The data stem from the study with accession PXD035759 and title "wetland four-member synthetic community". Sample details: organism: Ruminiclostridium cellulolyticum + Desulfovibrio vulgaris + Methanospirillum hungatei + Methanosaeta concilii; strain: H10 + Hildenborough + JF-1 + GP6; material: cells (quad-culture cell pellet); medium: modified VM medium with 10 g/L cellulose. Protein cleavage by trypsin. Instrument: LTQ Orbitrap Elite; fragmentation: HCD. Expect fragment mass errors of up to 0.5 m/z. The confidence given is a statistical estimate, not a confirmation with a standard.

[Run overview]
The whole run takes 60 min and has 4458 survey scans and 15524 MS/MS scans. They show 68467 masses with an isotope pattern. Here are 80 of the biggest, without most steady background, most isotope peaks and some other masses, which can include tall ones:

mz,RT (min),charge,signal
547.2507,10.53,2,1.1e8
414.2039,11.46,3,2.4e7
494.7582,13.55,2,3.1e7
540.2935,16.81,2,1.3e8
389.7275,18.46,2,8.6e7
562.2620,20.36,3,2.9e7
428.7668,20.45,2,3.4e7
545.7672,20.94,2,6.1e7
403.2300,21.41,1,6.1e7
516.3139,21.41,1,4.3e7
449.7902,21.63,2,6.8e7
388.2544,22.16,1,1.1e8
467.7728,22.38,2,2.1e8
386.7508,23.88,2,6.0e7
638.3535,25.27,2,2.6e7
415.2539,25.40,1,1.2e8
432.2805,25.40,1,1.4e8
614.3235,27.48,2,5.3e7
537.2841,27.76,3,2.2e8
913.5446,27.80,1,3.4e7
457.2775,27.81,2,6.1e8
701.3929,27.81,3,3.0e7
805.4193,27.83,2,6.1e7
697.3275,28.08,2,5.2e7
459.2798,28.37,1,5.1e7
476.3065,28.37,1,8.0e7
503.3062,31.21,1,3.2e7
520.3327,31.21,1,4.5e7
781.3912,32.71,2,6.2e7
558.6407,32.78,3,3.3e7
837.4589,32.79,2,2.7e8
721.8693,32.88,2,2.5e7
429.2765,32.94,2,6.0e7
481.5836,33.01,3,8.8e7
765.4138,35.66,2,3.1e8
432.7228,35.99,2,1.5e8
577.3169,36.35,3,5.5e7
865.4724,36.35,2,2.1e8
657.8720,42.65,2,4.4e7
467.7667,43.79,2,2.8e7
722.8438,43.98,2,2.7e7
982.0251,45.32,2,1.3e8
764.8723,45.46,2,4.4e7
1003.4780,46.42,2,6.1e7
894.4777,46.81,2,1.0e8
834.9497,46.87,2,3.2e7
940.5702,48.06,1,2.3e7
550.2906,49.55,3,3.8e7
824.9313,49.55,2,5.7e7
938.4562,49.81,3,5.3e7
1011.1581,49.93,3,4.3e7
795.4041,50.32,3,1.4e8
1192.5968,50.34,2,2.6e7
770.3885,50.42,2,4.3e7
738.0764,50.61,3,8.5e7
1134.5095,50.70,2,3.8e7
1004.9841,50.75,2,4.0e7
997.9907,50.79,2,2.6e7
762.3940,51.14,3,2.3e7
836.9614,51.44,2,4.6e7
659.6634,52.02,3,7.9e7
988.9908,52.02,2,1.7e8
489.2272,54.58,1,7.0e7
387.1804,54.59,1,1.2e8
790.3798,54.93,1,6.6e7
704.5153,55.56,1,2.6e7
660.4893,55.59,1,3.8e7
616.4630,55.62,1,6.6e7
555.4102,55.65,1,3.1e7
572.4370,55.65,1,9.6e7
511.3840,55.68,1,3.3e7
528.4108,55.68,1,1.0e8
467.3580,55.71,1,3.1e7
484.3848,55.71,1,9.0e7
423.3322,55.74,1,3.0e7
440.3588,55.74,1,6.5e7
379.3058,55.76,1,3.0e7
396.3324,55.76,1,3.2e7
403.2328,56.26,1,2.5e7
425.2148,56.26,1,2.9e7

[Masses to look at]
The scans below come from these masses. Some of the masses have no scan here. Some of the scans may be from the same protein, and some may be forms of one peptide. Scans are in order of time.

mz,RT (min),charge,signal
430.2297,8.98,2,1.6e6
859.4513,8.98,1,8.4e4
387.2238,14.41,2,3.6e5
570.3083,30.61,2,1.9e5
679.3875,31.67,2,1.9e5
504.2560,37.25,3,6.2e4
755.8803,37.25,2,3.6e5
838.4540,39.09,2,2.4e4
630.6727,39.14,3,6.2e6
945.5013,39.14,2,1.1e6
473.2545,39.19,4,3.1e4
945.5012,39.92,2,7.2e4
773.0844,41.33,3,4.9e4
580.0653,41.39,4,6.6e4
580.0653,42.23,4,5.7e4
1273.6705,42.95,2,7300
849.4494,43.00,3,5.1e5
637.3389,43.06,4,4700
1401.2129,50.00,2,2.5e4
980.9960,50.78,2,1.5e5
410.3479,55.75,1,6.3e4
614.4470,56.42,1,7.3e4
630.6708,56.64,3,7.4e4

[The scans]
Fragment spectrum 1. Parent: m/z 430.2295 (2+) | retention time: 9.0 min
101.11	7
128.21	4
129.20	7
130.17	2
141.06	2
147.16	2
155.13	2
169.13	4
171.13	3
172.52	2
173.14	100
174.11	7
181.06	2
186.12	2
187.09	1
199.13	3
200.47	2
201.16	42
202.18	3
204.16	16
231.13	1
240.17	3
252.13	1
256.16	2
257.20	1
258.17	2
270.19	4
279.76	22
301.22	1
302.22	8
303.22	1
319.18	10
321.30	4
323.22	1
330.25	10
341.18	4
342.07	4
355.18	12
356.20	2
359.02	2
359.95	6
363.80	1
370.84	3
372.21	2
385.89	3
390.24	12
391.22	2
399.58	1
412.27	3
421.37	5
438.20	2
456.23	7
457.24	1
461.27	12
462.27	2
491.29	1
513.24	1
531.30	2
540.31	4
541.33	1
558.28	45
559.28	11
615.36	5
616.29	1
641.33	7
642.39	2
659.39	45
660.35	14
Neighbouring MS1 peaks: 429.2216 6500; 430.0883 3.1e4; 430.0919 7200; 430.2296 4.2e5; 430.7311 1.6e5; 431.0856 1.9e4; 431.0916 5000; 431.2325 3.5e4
Peak labels:
m/z 173.14: a2
m/z 558.28: y6
m/z 659.39: y7
m/z 201.16: b2
m/z 279.76: y6++
m/z 204.16: y2
m/z 660.35: y7 M+1
m/z 461.27: y5
m/z 390.24: y4
m/z 559.28: y6 M+1
m/z 319.18: y3
m/z 330.25: y7++
m/z 302.22: b3
m/z 641.33: y7-H2O
m/z 129.20: y1-H2O
m/z 540.31: y6-H2O
m/z 186.12: y2-H2O
m/z 462.27: y5 M+1
m/z 147.16: y1
m/z 391.22: y4 M+1
Match: TVTPAADGK (secure, 99%)
Source protein: SLH domain-containing protein (Ccel_3398, B8I1Q1)

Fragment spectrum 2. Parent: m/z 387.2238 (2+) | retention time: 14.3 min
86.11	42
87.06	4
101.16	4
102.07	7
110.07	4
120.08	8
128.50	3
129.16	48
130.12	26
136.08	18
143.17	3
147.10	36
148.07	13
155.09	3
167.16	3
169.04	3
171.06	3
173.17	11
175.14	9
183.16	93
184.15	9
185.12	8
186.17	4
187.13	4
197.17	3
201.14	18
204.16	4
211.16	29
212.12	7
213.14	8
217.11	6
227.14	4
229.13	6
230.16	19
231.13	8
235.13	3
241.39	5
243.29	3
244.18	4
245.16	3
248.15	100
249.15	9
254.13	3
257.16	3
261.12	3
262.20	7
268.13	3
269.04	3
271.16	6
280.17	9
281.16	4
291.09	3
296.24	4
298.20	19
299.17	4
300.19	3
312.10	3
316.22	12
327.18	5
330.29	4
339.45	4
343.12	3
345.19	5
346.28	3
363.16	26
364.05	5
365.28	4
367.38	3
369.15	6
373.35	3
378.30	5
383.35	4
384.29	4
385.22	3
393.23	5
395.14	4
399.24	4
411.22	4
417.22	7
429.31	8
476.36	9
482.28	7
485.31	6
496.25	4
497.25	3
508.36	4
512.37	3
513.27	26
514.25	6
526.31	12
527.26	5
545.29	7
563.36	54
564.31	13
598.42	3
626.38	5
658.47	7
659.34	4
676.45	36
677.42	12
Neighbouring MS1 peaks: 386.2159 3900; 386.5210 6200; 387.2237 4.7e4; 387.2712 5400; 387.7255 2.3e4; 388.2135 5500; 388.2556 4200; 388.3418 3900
Peak labels:
m/z 248.15: y2
m/z 183.16: a2
m/z 563.36: y5
m/z 129.16: y1-H2O
m/z 86.11: immonium L/I
m/z 676.45: y6
m/z 147.10: y1
m/z 211.16: b2
m/z 363.16: y3
m/z 298.20: b3
m/z 230.16: y2-H2O
m/z 564.31: y5 M+1
m/z 526.31: b5
m/z 677.42: y6 M+1
m/z 280.17: b3-H2O
m/z 476.36: y4
m/z 545.29: y5-H2O
m/z 345.19: y3-H2O
m/z 393.23: b4-H2O
m/z 364.05: y3 M+1
m/z 527.26: b5 M+1
m/z 411.22: b4
Match: PLSIDTK (secure, 99%)
Source protein: SLH domain-containing protein (Ccel_3398, B8I1Q1)

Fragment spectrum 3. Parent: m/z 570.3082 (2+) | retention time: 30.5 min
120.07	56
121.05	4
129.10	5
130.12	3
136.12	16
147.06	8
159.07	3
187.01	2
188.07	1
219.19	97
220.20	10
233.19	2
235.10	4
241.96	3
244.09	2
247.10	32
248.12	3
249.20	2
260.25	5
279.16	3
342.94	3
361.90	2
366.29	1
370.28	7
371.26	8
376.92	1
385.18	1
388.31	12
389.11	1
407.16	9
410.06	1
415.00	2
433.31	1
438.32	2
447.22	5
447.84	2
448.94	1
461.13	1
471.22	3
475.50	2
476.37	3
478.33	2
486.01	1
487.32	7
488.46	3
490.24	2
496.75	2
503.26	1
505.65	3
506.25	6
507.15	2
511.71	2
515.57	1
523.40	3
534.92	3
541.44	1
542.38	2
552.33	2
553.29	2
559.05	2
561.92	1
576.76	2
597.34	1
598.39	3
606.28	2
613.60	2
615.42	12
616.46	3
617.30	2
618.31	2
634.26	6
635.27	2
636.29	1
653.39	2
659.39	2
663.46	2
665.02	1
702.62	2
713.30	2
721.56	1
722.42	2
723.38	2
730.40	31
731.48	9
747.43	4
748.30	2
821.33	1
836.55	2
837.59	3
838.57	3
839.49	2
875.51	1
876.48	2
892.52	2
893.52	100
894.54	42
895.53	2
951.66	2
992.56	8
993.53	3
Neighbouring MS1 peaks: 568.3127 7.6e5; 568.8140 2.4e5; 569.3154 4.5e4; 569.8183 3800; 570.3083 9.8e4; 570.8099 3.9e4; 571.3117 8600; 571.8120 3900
Peak labels:
m/z 893.52: y7
m/z 219.19: a2
m/z 894.54: y7 M+1
m/z 247.10: b2
m/z 730.40: y6
m/z 136.12: immonium Y
m/z 615.42: y5
m/z 388.31: y3
m/z 731.48: y6 M+1
m/z 371.26: y3-NH3
m/z 147.06: y1
m/z 992.56: y8
m/z 370.28: y3-H2O
m/z 487.32: y4
m/z 129.10: y1-H2O
m/z 260.25: y2
m/z 447.22: y7++
m/z 993.53: b8
m/z 616.46: y5 M+1
m/z 598.39: y5-NH3
m/z 488.46: y4 M+1
m/z 876.48: y7-NH3
Match: FVYDQVQIK (secure, 99%)
Source protein: SLH domain-containing protein (Ccel_3398, B8I1Q1)

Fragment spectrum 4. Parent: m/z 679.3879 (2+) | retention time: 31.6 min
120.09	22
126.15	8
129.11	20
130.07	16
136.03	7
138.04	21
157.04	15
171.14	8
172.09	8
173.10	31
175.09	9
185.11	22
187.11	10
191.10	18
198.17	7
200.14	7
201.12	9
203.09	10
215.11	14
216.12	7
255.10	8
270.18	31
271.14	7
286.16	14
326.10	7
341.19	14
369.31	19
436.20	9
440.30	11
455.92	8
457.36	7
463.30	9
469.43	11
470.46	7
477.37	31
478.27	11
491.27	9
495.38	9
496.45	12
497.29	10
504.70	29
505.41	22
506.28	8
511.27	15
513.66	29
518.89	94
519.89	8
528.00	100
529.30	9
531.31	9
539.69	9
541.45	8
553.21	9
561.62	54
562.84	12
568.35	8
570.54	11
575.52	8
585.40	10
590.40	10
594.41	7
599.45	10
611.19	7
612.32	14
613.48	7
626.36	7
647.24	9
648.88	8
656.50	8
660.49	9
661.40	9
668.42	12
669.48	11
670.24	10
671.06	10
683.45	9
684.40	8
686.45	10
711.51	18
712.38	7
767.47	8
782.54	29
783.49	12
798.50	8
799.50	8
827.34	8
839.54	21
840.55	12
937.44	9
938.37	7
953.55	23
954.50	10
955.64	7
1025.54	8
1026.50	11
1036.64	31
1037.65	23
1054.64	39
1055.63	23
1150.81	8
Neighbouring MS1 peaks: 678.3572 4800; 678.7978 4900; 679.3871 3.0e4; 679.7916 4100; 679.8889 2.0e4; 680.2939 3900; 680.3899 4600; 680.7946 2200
Peak labels:
m/z 528.00: b11++
m/z 1054.64: b11
m/z 173.10: y2-H2O
m/z 477.37: b10++
m/z 270.18: b3
m/z 1036.64: b11-H2O
m/z 782.54: b8
m/z 1037.65: b11-H2O M+1
m/z 953.55: b10
m/z 1055.63: b11 M+1
m/z 120.09: y1
m/z 839.54: b9
m/z 129.11: a2
m/z 369.31: b4
m/z 711.51: b7
m/z 191.10: y2
m/z 157.04: b2
m/z 286.16: y3-H2O
m/z 612.32: b6
m/z 341.19: a4
m/z 840.55: b9 M+1
m/z 783.49: b8 M+1
m/z 469.43: a5
m/z 954.50: b10 M+1
m/z 647.24: y7
m/z 495.38: y10++
m/z 613.48: b6 M+1
m/z 712.38: b7 M+1
m/z 594.41: b6-H2O
Match: VGLVKDVAGNTLAT (secure, 99%)
Source protein: SLH domain-containing protein (Ccel_3398, B8I1Q1)

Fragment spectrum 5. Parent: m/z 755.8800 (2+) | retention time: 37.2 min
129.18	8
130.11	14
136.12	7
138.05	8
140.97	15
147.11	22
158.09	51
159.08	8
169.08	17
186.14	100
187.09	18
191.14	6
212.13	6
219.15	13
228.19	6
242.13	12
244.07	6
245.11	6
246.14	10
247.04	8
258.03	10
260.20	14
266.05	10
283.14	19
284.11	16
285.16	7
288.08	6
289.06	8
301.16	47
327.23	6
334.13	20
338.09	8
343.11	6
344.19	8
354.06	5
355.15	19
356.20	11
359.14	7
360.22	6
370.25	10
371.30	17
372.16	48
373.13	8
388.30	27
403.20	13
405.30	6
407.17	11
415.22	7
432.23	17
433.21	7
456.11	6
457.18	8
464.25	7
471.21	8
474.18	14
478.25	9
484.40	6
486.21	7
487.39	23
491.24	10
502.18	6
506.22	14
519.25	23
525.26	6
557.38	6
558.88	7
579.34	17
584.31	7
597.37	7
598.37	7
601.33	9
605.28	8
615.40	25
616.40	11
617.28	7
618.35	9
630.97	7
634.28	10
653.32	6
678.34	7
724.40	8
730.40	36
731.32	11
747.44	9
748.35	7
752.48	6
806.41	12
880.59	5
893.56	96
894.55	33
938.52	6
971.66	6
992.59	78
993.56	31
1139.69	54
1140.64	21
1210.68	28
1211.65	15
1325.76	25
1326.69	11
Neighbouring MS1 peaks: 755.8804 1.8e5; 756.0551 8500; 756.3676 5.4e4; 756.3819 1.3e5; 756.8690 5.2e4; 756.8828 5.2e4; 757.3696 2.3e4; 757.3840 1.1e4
Compared with scan 3, the neutral mass is about 371.14 Da heavier. Recurring here: scan 3's y1, y2, y3, y4, y5, y6, y7 and y8. Shifted by that mass: scan 3's b2 to 618.35 (b6 here).
Peak labels:
m/z 186.14: b2
m/z 893.56: y7
m/z 992.59: y8
m/z 1139.69: y9
m/z 158.09: a2
m/z 372.16: b4
m/z 301.16: b3
m/z 730.40: y6
m/z 894.55: y7 M+1
m/z 993.56: y8 M+1
m/z 1210.68: y10
m/z 388.30: y3
m/z 615.40: y5
m/z 1325.76: y11
m/z 487.39: y4
m/z 519.25: b5
m/z 147.11: y1
m/z 1140.64: y9 M+1
m/z 283.14: b3-H2O
m/z 355.15: b4-NH3
m/z 169.08: b2-NH3
m/z 371.30: y3-NH3
m/z 1211.65: y10 M+1
m/z 130.11: y1-NH3
m/z 260.20: y2
m/z 242.13: y2-H2O
m/z 731.32: y6 M+1
m/z 1326.69: y11 M+1
m/z 616.40: y5 M+1
m/z 370.25: y3-H2O
m/z 491.24: a5
m/z 618.35: b6
m/z 601.33: b6-NH3
m/z 129.18: y1-H2O
m/z 373.13: b4 M+1
m/z 344.19: a4
m/z 136.12: immonium Y
m/z 502.18: b5-NH3
Match: NADAFVYDQVQIK (secure, 99%)
Source protein: SLH domain-containing protein (Ccel_3398, B8I1Q1)

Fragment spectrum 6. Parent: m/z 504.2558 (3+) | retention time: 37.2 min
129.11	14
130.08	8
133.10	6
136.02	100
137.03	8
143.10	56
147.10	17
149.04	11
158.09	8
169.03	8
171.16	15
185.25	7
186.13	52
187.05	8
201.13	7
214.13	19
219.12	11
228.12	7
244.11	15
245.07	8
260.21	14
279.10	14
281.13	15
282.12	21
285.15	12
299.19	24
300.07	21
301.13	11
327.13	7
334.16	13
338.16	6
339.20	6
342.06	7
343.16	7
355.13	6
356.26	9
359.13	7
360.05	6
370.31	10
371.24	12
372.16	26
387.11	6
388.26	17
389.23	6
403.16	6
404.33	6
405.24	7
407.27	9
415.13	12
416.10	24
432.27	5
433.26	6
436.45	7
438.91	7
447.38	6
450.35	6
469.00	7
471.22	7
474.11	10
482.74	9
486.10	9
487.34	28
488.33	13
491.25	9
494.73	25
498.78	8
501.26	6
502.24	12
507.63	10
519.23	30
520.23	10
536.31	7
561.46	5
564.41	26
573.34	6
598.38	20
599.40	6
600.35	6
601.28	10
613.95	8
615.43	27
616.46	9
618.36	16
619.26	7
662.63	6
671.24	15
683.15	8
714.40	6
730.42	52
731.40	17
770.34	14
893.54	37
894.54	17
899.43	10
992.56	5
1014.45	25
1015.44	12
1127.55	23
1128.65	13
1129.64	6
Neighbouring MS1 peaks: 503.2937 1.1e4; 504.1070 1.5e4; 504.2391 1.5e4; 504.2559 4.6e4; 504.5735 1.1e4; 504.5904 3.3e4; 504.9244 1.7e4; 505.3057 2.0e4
Same neutral mass as scan 5, at another charge and at about the same time. Shared peaks include scan 5's y1, y2, y3, y4, y5, y6, y7 and y8.
Peak labels:
m/z 136.02: immonium Y
m/z 730.42: y6
m/z 186.13: b2
m/z 893.54: y7
m/z 519.23: b5
m/z 487.34: y4
m/z 615.43: y5
m/z 372.16: b4
m/z 598.38: y5-NH3
m/z 894.54: y7 M+1
m/z 388.26: y3
m/z 147.10: y1
m/z 731.40: y6 M+1
m/z 618.36: b6
m/z 129.11: y1-H2O
m/z 260.21: y2
m/z 371.24: y3-NH3
m/z 502.24: b5-NH3
m/z 520.23: b5 M+1
m/z 616.46: y5 M+1
m/z 491.25: a5
m/z 158.09: a2
m/z 169.03: b2-NH3
m/z 619.26: b6 M+1
m/z 447.38: y7++
m/z 599.40: y5-NH3 M+1
m/z 501.26: b5-H2O
m/z 355.13: b4-NH3
m/z 389.23: y3 M+1
m/z 992.56: y8
Match: NADAFVYDQVQIK (secure, 99%)
Source protein: SLH domain-containing protein (Ccel_3398, B8I1Q1)

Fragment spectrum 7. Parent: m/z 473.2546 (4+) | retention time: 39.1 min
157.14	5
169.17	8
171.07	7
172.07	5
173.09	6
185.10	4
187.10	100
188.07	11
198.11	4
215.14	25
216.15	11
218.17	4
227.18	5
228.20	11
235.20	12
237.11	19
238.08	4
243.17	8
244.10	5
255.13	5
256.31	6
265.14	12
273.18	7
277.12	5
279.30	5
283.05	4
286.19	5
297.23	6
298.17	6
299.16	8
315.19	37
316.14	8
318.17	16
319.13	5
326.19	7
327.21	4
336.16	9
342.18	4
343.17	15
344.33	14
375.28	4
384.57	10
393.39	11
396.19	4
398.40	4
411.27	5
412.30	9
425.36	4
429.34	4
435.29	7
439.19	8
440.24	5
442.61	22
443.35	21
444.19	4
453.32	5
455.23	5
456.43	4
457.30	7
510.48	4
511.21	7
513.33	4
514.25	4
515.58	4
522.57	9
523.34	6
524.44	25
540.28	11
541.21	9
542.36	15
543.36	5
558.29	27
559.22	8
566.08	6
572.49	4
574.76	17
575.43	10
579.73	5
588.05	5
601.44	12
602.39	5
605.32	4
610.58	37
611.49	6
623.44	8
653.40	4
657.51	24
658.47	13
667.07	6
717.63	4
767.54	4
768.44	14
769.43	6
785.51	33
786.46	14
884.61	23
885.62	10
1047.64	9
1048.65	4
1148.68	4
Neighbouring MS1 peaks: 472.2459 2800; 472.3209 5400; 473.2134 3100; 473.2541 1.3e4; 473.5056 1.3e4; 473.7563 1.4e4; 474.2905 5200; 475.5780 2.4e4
Peak labels:
m/z 187.10: a2
m/z 610.58: y11++
m/z 315.19: y3
m/z 785.51: y7
m/z 558.29: b6
m/z 215.14: b2
m/z 524.44: y9++ or y5-H2O
m/z 657.51: y6
m/z 884.61: y8
m/z 443.35: y4
m/z 574.76: y10++
m/z 542.36: y5
m/z 343.17: b4
m/z 786.46: y7 M+1
m/z 768.44: y7-NH3
m/z 658.47: y6 M+1
m/z 601.44: y11-H2O++
m/z 393.39: y7++
m/z 540.28: b6-H2O
m/z 885.62: y8 M+1
m/z 1047.64: y9
m/z 559.22: b6 M+1
m/z 457.30: b5
m/z 298.17: y3-NH3
m/z 297.23: y3-H2O
m/z 769.43: y7-NH3 M+1
m/z 667.07: y12++
m/z 286.19: b3
m/z 543.36: y5 M+1
m/z 218.17: y2
m/z 425.36: y4-H2O
m/z 444.19: y4 M+1
m/z 1048.65: y9 M+1
m/z 653.40: b7-H2O
m/z 717.63: y13++
m/z 1148.68: y10
Match: DVAGNTLATYVQDVKPAK (secure, 99%)
Source protein: SLH domain-containing protein (Ccel_3398, B8I1Q1)

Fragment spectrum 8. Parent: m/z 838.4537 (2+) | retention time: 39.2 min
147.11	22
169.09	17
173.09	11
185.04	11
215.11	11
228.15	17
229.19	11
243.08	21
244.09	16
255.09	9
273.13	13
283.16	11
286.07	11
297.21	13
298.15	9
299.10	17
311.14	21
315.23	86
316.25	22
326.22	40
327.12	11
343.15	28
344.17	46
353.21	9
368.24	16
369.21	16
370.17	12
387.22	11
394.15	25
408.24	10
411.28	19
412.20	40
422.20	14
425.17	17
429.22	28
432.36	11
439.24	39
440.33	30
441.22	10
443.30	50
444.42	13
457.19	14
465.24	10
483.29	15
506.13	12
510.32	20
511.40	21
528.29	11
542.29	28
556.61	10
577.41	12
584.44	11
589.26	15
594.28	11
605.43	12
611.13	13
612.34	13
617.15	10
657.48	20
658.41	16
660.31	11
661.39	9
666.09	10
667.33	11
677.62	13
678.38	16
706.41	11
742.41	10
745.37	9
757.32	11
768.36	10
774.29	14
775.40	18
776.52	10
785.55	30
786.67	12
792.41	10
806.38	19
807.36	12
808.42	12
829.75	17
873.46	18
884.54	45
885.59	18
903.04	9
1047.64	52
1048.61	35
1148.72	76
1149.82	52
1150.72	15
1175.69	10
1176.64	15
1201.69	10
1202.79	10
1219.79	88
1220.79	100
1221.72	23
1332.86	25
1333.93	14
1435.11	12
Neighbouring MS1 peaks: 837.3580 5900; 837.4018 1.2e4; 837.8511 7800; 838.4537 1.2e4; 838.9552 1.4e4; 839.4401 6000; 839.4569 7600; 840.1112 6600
Relative to scan 7, the neutral mass is about 214.10 Da lighter. Recurring here: scan 7's y3, y4, y5, y6, y7, y8, y9 and y10. Shifted by that mass: scan 7's b5 to 243.08 (b3 here), b6 to 344.17 (b4 here).
Peak labels:
m/z 1219.79: y11
m/z 315.23: y3
m/z 1148.72: y10
m/z 1047.64: y9
m/z 1149.82: y10 M+1
m/z 443.30: y4
m/z 344.17: b4
m/z 884.54: y8
m/z 326.22: b4-H2O
m/z 439.24: b5-H2O
m/z 1048.61: y9 M+1
m/z 785.55: y7
m/z 542.29: y5
m/z 429.22: a5
m/z 1332.86: y12
m/z 147.11: y1
m/z 243.08: b3
m/z 510.32: b6-H2O
m/z 657.48: y6
m/z 775.40: b8-NH3
m/z 873.46: b9-H2O
m/z 885.59: y8 M+1
m/z 829.75: prec-H2O++
m/z 1333.93: y12 M+1
m/z 457.19: b5
m/z 444.42: y4 M+1
m/z 297.21: y3-H2O
m/z 786.67: y7 M+1
m/z 215.11: a3
m/z 528.29: b6
m/z 792.41: b8
m/z 1201.69: y11-H2O
m/z 776.52: b8-NH3 M+1
m/z 1202.79: y11-H2O M+1
Match: AGNTLATYVQDVKPAK (secure, 99%)
Source protein: SLH domain-containing protein (Ccel_3398, B8I1Q1)

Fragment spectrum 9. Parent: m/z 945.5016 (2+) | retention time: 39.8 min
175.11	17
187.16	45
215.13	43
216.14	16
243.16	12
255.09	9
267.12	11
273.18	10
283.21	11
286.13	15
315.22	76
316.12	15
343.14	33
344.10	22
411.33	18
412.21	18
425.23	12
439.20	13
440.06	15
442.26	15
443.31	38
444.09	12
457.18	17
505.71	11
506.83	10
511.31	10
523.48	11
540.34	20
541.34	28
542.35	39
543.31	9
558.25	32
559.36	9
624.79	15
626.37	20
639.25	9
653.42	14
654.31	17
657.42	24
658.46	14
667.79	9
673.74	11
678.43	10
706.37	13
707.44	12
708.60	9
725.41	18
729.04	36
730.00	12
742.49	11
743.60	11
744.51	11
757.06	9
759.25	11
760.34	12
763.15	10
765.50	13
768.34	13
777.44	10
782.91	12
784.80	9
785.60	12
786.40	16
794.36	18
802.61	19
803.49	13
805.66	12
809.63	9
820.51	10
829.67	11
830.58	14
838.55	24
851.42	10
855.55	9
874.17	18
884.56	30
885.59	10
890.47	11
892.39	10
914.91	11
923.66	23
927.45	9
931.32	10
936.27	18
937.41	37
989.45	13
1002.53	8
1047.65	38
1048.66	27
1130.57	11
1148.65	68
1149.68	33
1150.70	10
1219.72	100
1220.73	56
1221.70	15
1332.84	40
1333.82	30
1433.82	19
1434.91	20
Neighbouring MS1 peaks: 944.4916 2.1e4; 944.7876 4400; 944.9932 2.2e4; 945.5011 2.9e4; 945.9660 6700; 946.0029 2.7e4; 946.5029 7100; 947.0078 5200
Same neutral mass as scan 7, at another charge. Shared peaks include that scan's y3, y4, y5, y6, y7, y8, y9 and y10.
Peak labels:
m/z 1219.72: y11
m/z 315.22: y3
m/z 1148.65: y10
m/z 1220.73: y11 M+1
m/z 187.16: a2
m/z 215.13: b2
m/z 1332.84: y12
m/z 542.35: y5
m/z 1047.65: y9
m/z 443.31: y4
m/z 937.41: prec-NH3++
m/z 1149.68: y10 M+1
m/z 343.14: b4
m/z 558.25: b6
m/z 1333.82: y12 M+1
m/z 884.56: y8
m/z 541.34: b6-NH3
m/z 1048.66: y9 M+1
m/z 838.55: y16++
m/z 657.42: y6
m/z 1434.91: y13 M+1
m/z 540.34: b6-H2O
m/z 1433.82: y13
m/z 725.41: b8-NH3
m/z 457.18: b5
m/z 654.31: b7-NH3
m/z 286.13: b3
m/z 653.42: b7-H2O
m/z 439.20: b5-H2O
m/z 989.45: b10-NH3
m/z 785.60: y7
m/z 742.49: b8
m/z 885.59: y8 M+1
m/z 543.31: y5 M+1
m/z 559.36: b6 M+1
Match: DVAGNTLATYVQDVKPAK (secure, 99%)
Source protein: SLH domain-containing protein (Ccel_3398, B8I1Q1)

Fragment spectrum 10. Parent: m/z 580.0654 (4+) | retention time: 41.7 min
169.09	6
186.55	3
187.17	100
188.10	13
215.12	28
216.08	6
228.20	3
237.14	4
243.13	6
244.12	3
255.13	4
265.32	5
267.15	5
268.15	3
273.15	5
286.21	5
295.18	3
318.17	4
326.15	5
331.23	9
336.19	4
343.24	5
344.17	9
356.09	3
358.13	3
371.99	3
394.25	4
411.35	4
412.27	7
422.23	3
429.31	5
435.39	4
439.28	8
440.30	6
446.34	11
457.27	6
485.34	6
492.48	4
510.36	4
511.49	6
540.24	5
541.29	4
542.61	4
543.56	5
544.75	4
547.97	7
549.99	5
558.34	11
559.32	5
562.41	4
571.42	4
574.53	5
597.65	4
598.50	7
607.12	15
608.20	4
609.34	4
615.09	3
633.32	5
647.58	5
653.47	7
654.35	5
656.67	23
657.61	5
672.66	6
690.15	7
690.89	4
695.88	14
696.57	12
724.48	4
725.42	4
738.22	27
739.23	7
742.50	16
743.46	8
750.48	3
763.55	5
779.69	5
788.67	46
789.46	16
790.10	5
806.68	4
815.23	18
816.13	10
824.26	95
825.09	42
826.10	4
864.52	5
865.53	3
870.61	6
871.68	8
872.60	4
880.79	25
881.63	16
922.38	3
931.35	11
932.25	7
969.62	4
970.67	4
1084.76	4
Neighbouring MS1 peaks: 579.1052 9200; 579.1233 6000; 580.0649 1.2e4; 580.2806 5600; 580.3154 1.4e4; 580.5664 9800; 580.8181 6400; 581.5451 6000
Against scan 7, the neutral mass is about 427.24 Da heavier. Recurring here: scan 7's b2, b3, b4, b5 and b6. Shifted by that mass, divided by the ion's charge: scan 7's y3 to 742.50 (y7 here), y4 to 870.61 (y8 here), y5 to 969.62 (y9 here), y6 to 1084.76 (y10 here), y7++ to 607.12 (y11++ here).
Peak labels:
m/z 187.17: a2
m/z 824.26: y15++
m/z 788.67: y14++ or b15++
m/z 215.12: b2
m/z 738.22: y13++
m/z 880.79: y16++
m/z 656.67: y12++
m/z 815.23: y15-H2O++
m/z 742.50: y7
m/z 607.12: y11++
m/z 931.35: y17++
m/z 558.34: b6
m/z 446.34: y4
m/z 331.23: y3
m/z 871.68: y16-H2O++
m/z 743.46: y7 M+1
m/z 439.28: b5-H2O
m/z 457.27: b5
m/z 870.61: y8
m/z 559.32: b6 M+1
m/z 286.21: b3
m/z 343.24: b4
m/z 969.62: y9
m/z 1084.76: y10
Match: DVAGNTLATYVQDVKPAKDAIK (secure, 99%)
Source protein: SLH domain-containing protein (Ccel_3398, B8I1Q1)

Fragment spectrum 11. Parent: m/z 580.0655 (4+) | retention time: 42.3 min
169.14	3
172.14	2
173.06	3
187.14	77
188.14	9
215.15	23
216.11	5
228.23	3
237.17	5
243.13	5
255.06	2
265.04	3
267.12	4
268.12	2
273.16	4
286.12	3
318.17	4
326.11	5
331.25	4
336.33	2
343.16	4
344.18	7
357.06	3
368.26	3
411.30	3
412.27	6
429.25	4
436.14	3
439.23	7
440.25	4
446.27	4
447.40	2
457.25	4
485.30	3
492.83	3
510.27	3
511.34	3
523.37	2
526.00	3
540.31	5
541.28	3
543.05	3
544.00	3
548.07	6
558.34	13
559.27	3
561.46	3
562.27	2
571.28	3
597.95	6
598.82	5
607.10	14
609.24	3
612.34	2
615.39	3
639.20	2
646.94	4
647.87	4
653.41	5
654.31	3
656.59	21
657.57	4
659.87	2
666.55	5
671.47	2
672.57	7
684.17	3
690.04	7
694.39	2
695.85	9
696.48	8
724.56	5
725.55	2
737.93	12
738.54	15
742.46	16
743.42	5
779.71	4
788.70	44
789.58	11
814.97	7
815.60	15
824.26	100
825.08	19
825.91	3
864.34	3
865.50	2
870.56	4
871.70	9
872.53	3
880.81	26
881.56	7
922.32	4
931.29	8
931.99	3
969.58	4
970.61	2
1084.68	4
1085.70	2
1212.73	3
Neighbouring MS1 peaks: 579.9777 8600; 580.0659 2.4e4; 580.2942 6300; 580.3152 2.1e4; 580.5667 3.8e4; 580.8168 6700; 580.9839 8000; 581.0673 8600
The same precursor as scan 10. Shared peaks include that scan's y8, y9, y10, y11++, y12++, y13++, y15++ and y16++.
Peak labels:
m/z 824.26: y15++
m/z 187.14: a2
m/z 788.70: y14++ or b15++
m/z 880.81: y16++
m/z 215.15: b2
m/z 656.59: y12++
m/z 742.46: y7 or b8
m/z 607.10: y11++
m/z 558.34: b6
m/z 737.93: y13++
m/z 871.70: y16-H2O++
m/z 695.85: y20-H2O+++
m/z 331.25: y3
m/z 870.56: y8
m/z 969.58: y9
m/z 446.27: y4
m/z 457.25: b5
m/z 1084.68: y10
m/z 343.16: b4
m/z 1212.73: y11
m/z 559.27: b6 M+1
m/z 286.12: b3
m/z 671.47: b7
m/z 1085.70: y10 M+1
m/z 970.61: y9 M+1
Match: DVAGNTLATYVQDVKPAKDAIK (secure, 99%)
Source protein: SLH domain-containing protein (Ccel_3398, B8I1Q1)

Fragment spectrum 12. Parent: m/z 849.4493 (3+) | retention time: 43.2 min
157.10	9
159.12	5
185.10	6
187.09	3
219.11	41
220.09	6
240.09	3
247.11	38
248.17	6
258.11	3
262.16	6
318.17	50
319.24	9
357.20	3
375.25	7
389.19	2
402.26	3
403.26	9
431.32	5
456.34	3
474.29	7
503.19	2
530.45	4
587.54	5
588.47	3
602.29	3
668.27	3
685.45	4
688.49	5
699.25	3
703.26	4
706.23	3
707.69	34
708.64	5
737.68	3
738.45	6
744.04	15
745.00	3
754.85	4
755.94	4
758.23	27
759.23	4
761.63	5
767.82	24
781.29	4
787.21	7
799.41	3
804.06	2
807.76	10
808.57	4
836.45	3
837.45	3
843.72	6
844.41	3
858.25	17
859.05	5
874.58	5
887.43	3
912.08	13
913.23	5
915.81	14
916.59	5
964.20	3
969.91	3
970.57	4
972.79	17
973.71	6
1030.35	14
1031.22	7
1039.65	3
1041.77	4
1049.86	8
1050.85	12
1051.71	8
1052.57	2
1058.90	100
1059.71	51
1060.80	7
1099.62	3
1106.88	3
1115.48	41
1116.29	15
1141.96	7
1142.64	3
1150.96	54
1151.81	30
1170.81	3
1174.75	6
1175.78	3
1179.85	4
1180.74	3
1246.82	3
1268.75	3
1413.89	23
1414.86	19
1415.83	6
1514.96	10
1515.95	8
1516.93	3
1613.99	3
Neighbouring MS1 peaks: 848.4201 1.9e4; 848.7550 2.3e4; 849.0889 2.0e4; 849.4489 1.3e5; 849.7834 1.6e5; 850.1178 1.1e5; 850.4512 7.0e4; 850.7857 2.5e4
Peak labels:
m/z 1058.90: y21++
m/z 1150.96: y23++
m/z 318.17: b3
m/z 219.11: a2
m/z 1115.48: y22++
m/z 247.11: b2
m/z 707.69: y14++
m/z 758.23: y15++
m/z 767.82: y23+++
m/z 1413.89: y14
m/z 1414.86: y14 M+1
m/z 972.79: y19++
m/z 858.25: y17++
m/z 744.04: y22+++
m/z 915.81: y18++
m/z 1030.35: y20++
m/z 1514.96: y15
m/z 807.76: y16++
m/z 403.26: a4
m/z 1049.86: y21-H2O++
m/z 1515.95: y15 M+1
m/z 375.25: y3
m/z 474.29: y4
m/z 262.16: y2
m/z 1174.75: y11
m/z 431.32: b4
m/z 587.54: y5
m/z 874.58: y8
m/z 688.49: y6
m/z 1041.77: y10-H2O
m/z 1175.78: y11 M+1
m/z 456.34: y4-H2O
m/z 1613.99: y16
Match: FVALGDNDTVTPAADGKSVTIVLDK (secure, 99%)
Source protein: SLH domain-containing protein (Ccel_3398, B8I1Q1)

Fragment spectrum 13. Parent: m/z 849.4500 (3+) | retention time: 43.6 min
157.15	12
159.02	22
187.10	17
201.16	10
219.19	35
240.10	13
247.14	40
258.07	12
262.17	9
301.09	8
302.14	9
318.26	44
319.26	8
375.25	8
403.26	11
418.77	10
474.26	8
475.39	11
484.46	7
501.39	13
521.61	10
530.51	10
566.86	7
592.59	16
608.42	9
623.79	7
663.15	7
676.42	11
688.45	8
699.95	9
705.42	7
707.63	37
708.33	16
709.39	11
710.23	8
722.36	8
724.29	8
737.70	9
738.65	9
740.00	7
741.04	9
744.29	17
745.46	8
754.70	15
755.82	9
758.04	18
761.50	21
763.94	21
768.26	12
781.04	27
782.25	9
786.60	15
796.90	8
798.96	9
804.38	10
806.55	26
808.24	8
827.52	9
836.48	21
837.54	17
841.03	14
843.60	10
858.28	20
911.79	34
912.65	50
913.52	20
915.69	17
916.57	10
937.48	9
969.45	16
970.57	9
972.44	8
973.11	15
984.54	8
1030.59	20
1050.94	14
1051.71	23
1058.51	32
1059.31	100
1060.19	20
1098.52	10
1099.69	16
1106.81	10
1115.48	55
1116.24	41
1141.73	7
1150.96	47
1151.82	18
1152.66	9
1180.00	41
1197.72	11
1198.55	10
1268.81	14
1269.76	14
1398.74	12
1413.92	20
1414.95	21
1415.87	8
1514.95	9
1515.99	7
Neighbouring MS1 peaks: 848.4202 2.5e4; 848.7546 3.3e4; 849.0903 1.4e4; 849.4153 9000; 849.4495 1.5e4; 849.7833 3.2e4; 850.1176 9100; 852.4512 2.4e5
The same precursor as scan 12 and at about the same time. Shared peaks include scan 12's y14, y14++, y15, y15++, y17++, y18++, y21++ and y23++.
Peak labels:
m/z 1115.48: y22++ or b11-H2O
m/z 1150.96: y23++
m/z 318.26: b3
m/z 247.14: b2
m/z 707.63: y14++
m/z 219.19: a2
m/z 1058.51: y21++
m/z 1414.95: y14 M+1
m/z 763.94: b16-H2O++
m/z 858.28: y17++
m/z 1413.92: y14
m/z 758.04: y15++
m/z 915.69: y18++
m/z 843.60: prec-H2O+++
m/z 530.51: y10++
m/z 262.17: y2
m/z 1514.95: y15
m/z 688.45: y6
m/z 984.54: y9-H2O
m/z 474.26: y4
m/z 375.25: y3
m/z 1141.73: y23-H2O++
m/z 1515.99: y15 M+1
m/z 623.79: y12++
Match: FVALGDNDTVTPAADGKSVTIVLDK (secure, 99%)
Source protein: SLH domain-containing protein (Ccel_3398, B8I1Q1)

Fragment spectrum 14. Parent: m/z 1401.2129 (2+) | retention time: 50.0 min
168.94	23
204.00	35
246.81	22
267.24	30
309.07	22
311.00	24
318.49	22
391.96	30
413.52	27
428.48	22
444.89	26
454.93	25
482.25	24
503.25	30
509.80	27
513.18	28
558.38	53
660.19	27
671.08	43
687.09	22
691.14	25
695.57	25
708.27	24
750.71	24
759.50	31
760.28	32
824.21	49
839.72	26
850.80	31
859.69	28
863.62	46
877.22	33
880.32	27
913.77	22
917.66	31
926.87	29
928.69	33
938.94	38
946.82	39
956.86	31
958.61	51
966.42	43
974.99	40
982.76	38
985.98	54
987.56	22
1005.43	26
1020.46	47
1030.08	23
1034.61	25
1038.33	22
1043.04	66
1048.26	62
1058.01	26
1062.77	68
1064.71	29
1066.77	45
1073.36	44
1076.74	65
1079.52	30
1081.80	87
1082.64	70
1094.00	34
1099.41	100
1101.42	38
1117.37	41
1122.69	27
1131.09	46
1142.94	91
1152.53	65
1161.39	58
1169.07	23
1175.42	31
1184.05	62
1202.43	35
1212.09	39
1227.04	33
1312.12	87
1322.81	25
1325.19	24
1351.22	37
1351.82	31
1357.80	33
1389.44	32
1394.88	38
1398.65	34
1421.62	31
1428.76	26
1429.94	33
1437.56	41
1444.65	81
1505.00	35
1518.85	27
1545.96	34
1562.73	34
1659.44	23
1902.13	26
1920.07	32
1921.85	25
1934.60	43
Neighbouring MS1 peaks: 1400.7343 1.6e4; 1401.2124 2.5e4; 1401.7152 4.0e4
Peak labels:
m/z 1444.65: y15
m/z 558.38: y6
m/z 204.00: y2
m/z 1357.80: b13
m/z 1920.07: y19
m/z 859.69: y9
m/z 1122.69: b22++
m/z 1428.76: b14
Match: AIGDPLSIDTKFVALGDNDTVTPAADGK (uncertain, 60%)
Source protein: SLH domain-containing protein (Ccel_3398, B8I1Q1), if the peptide is right

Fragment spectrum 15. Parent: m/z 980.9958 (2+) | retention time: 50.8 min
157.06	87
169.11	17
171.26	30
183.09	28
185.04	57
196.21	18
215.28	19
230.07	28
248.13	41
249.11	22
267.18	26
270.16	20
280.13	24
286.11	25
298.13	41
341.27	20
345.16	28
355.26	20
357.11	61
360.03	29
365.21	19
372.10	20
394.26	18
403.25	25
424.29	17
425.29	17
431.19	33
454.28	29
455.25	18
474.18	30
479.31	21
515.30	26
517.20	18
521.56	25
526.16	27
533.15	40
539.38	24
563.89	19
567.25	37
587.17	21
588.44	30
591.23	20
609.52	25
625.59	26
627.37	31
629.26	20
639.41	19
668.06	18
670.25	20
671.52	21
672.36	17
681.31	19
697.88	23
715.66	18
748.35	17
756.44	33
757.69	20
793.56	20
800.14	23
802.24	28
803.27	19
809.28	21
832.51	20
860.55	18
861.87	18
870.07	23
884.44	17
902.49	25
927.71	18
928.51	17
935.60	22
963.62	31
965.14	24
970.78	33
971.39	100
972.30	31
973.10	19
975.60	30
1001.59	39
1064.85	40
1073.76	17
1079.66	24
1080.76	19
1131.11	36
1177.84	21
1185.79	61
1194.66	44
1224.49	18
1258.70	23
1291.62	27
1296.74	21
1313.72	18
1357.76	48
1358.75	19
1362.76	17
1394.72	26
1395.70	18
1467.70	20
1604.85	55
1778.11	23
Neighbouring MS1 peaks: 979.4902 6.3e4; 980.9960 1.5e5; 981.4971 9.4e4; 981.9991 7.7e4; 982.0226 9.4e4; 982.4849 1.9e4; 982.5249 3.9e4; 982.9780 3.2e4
Peak labels:
m/z 157.06: a2
m/z 357.11: b4
m/z 185.04: b2
m/z 1604.85: y15
m/z 1357.76: b13
m/z 1194.66: y11
m/z 248.13: y2
m/z 533.15: y5
m/z 567.25: b6
m/z 454.28: b5
m/z 230.07: y2-H2O
m/z 345.16: y3-H2O
m/z 1394.72: y13
m/z 1079.66: y10
m/z 539.38: a6
m/z 1258.70: b12
m/z 697.88: y13++
m/z 587.17: y6-NH3
m/z 1080.76: y10 M+1
m/z 1358.75: b13 M+1
m/z 1395.70: y13 M+1
m/z 860.55: y16++
Match: AIGDPLSIDTKFVALGDND (secure, 99%)
Source protein: SLH domain-containing protein (Ccel_3398, B8I1Q1)

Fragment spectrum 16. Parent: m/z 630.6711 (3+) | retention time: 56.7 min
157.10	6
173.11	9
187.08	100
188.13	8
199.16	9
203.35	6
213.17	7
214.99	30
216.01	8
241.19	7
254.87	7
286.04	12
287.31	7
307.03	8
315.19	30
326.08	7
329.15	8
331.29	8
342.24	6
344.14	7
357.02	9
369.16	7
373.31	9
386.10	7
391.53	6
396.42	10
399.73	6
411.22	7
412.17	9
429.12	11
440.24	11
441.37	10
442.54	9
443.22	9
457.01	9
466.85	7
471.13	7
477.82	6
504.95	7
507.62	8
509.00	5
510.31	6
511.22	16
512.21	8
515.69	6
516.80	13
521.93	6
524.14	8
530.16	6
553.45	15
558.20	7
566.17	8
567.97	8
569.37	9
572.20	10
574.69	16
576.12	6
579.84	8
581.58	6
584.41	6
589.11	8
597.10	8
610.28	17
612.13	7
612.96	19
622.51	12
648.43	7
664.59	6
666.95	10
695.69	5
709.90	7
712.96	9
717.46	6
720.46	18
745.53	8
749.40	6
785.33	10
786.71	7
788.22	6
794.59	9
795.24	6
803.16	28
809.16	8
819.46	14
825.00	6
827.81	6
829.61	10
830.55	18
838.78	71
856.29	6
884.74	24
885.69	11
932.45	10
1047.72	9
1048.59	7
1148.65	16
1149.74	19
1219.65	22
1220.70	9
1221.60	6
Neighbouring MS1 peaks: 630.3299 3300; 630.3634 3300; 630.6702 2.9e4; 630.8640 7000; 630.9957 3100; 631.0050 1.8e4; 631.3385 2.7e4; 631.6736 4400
The same neutral mass as scan 7, in a different charge state, but 18 min later. Shared peaks include scan 7's y7, y8, y9, y10, y10++, y11++, y12++ and y13++.
Peak labels:
m/z 187.08: a2
m/z 838.78: y16++
m/z 315.19: y3
m/z 214.99: b2
m/z 803.16: y15++
m/z 884.74: y8
m/z 1219.65: y11
m/z 610.28: y11++
m/z 1148.65: y10
m/z 574.69: y10++
m/z 553.45: b11++
m/z 516.80: y14+++
m/z 286.04: b3
m/z 885.69: y8 M+1
m/z 440.24: b5-NH3
m/z 666.95: y12++
m/z 785.33: y7
m/z 1220.70: y11 M+1
m/z 457.01: b5
m/z 1047.72: y9
m/z 443.22: y4
m/z 329.15: y6++
m/z 558.20: b6
m/z 1048.59: y9 M+1
m/z 717.46: y13++
Match: DVAGNTLATYVQDVKPAK (secure, 99%)
Source protein: SLH domain-containing protein (Ccel_3398, B8I1Q1)

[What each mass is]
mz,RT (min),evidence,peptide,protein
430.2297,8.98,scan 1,TVTPAADGK,SLH domain-containing protein (B8I1Q1)
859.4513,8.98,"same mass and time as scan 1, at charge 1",TVTPAADGK,SLH domain-containing protein (B8I1Q1)
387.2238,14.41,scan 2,PLSIDTK,SLH domain-containing protein (B8I1Q1)
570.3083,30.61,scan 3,FVYDQVQIK,SLH domain-containing protein (B8I1Q1)
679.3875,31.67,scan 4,VGLVKDVAGNTLAT,SLH domain-containing protein (B8I1Q1)
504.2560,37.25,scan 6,NADAFVYDQVQIK,SLH domain-containing protein (B8I1Q1)
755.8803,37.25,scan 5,NADAFVYDQVQIK,SLH domain-containing protein (B8I1Q1)
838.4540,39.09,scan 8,AGNTLATYVQDVKPAK,SLH domain-containing protein (B8I1Q1)
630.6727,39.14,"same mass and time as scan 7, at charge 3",DVAGNTLATYVQDVKPAK,SLH domain-containing protein (B8I1Q1)
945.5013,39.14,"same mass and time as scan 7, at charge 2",DVAGNTLATYVQDVKPAK,SLH domain-containing protein (B8I1Q1)
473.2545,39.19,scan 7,DVAGNTLATYVQDVKPAK,SLH domain-containing protein (B8I1Q1)
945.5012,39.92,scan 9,DVAGNTLATYVQDVKPAK,SLH domain-containing protein (B8I1Q1)
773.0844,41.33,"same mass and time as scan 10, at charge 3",DVAGNTLATYVQDVKPAKDAIK,SLH domain-containing protein (B8I1Q1)
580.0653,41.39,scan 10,DVAGNTLATYVQDVKPAKDAIK,SLH domain-containing protein (B8I1Q1)
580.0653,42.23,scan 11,DVAGNTLATYVQDVKPAKDAIK,SLH domain-containing protein (B8I1Q1)
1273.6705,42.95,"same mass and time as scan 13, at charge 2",FVALGDNDTVTPAADGKSVTIVLDK,SLH domain-containing protein (B8I1Q1)
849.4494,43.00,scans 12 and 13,FVALGDNDTVTPAADGKSVTIVLDK,SLH domain-containing protein (B8I1Q1)
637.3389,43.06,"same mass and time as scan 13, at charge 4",FVALGDNDTVTPAADGKSVTIVLDK,SLH domain-containing protein (B8I1Q1)
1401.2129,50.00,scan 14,AIGDPLSIDTKFVALGDNDTVTPAADGK (uncertain),"SLH domain-containing protein (B8I1Q1), if the peptide is right"
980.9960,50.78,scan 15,AIGDPLSIDTKFVALGDND,SLH domain-containing protein (B8I1Q1)
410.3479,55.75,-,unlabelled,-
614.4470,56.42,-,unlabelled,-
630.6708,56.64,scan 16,DVAGNTLATYVQDVKPAK,SLH domain-containing protein (B8I1Q1)

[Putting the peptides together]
- Scans 1, 2, 3, 4, 5, 6, 7, 8, 9, 10, 11, 12, 13, 15 and 16: 10 peptides of SLH domain-containing protein (Ccel_3398, B8I1Q1). These scans cover residues 695-770 of its 974 residues. Scan 14 may belong here too.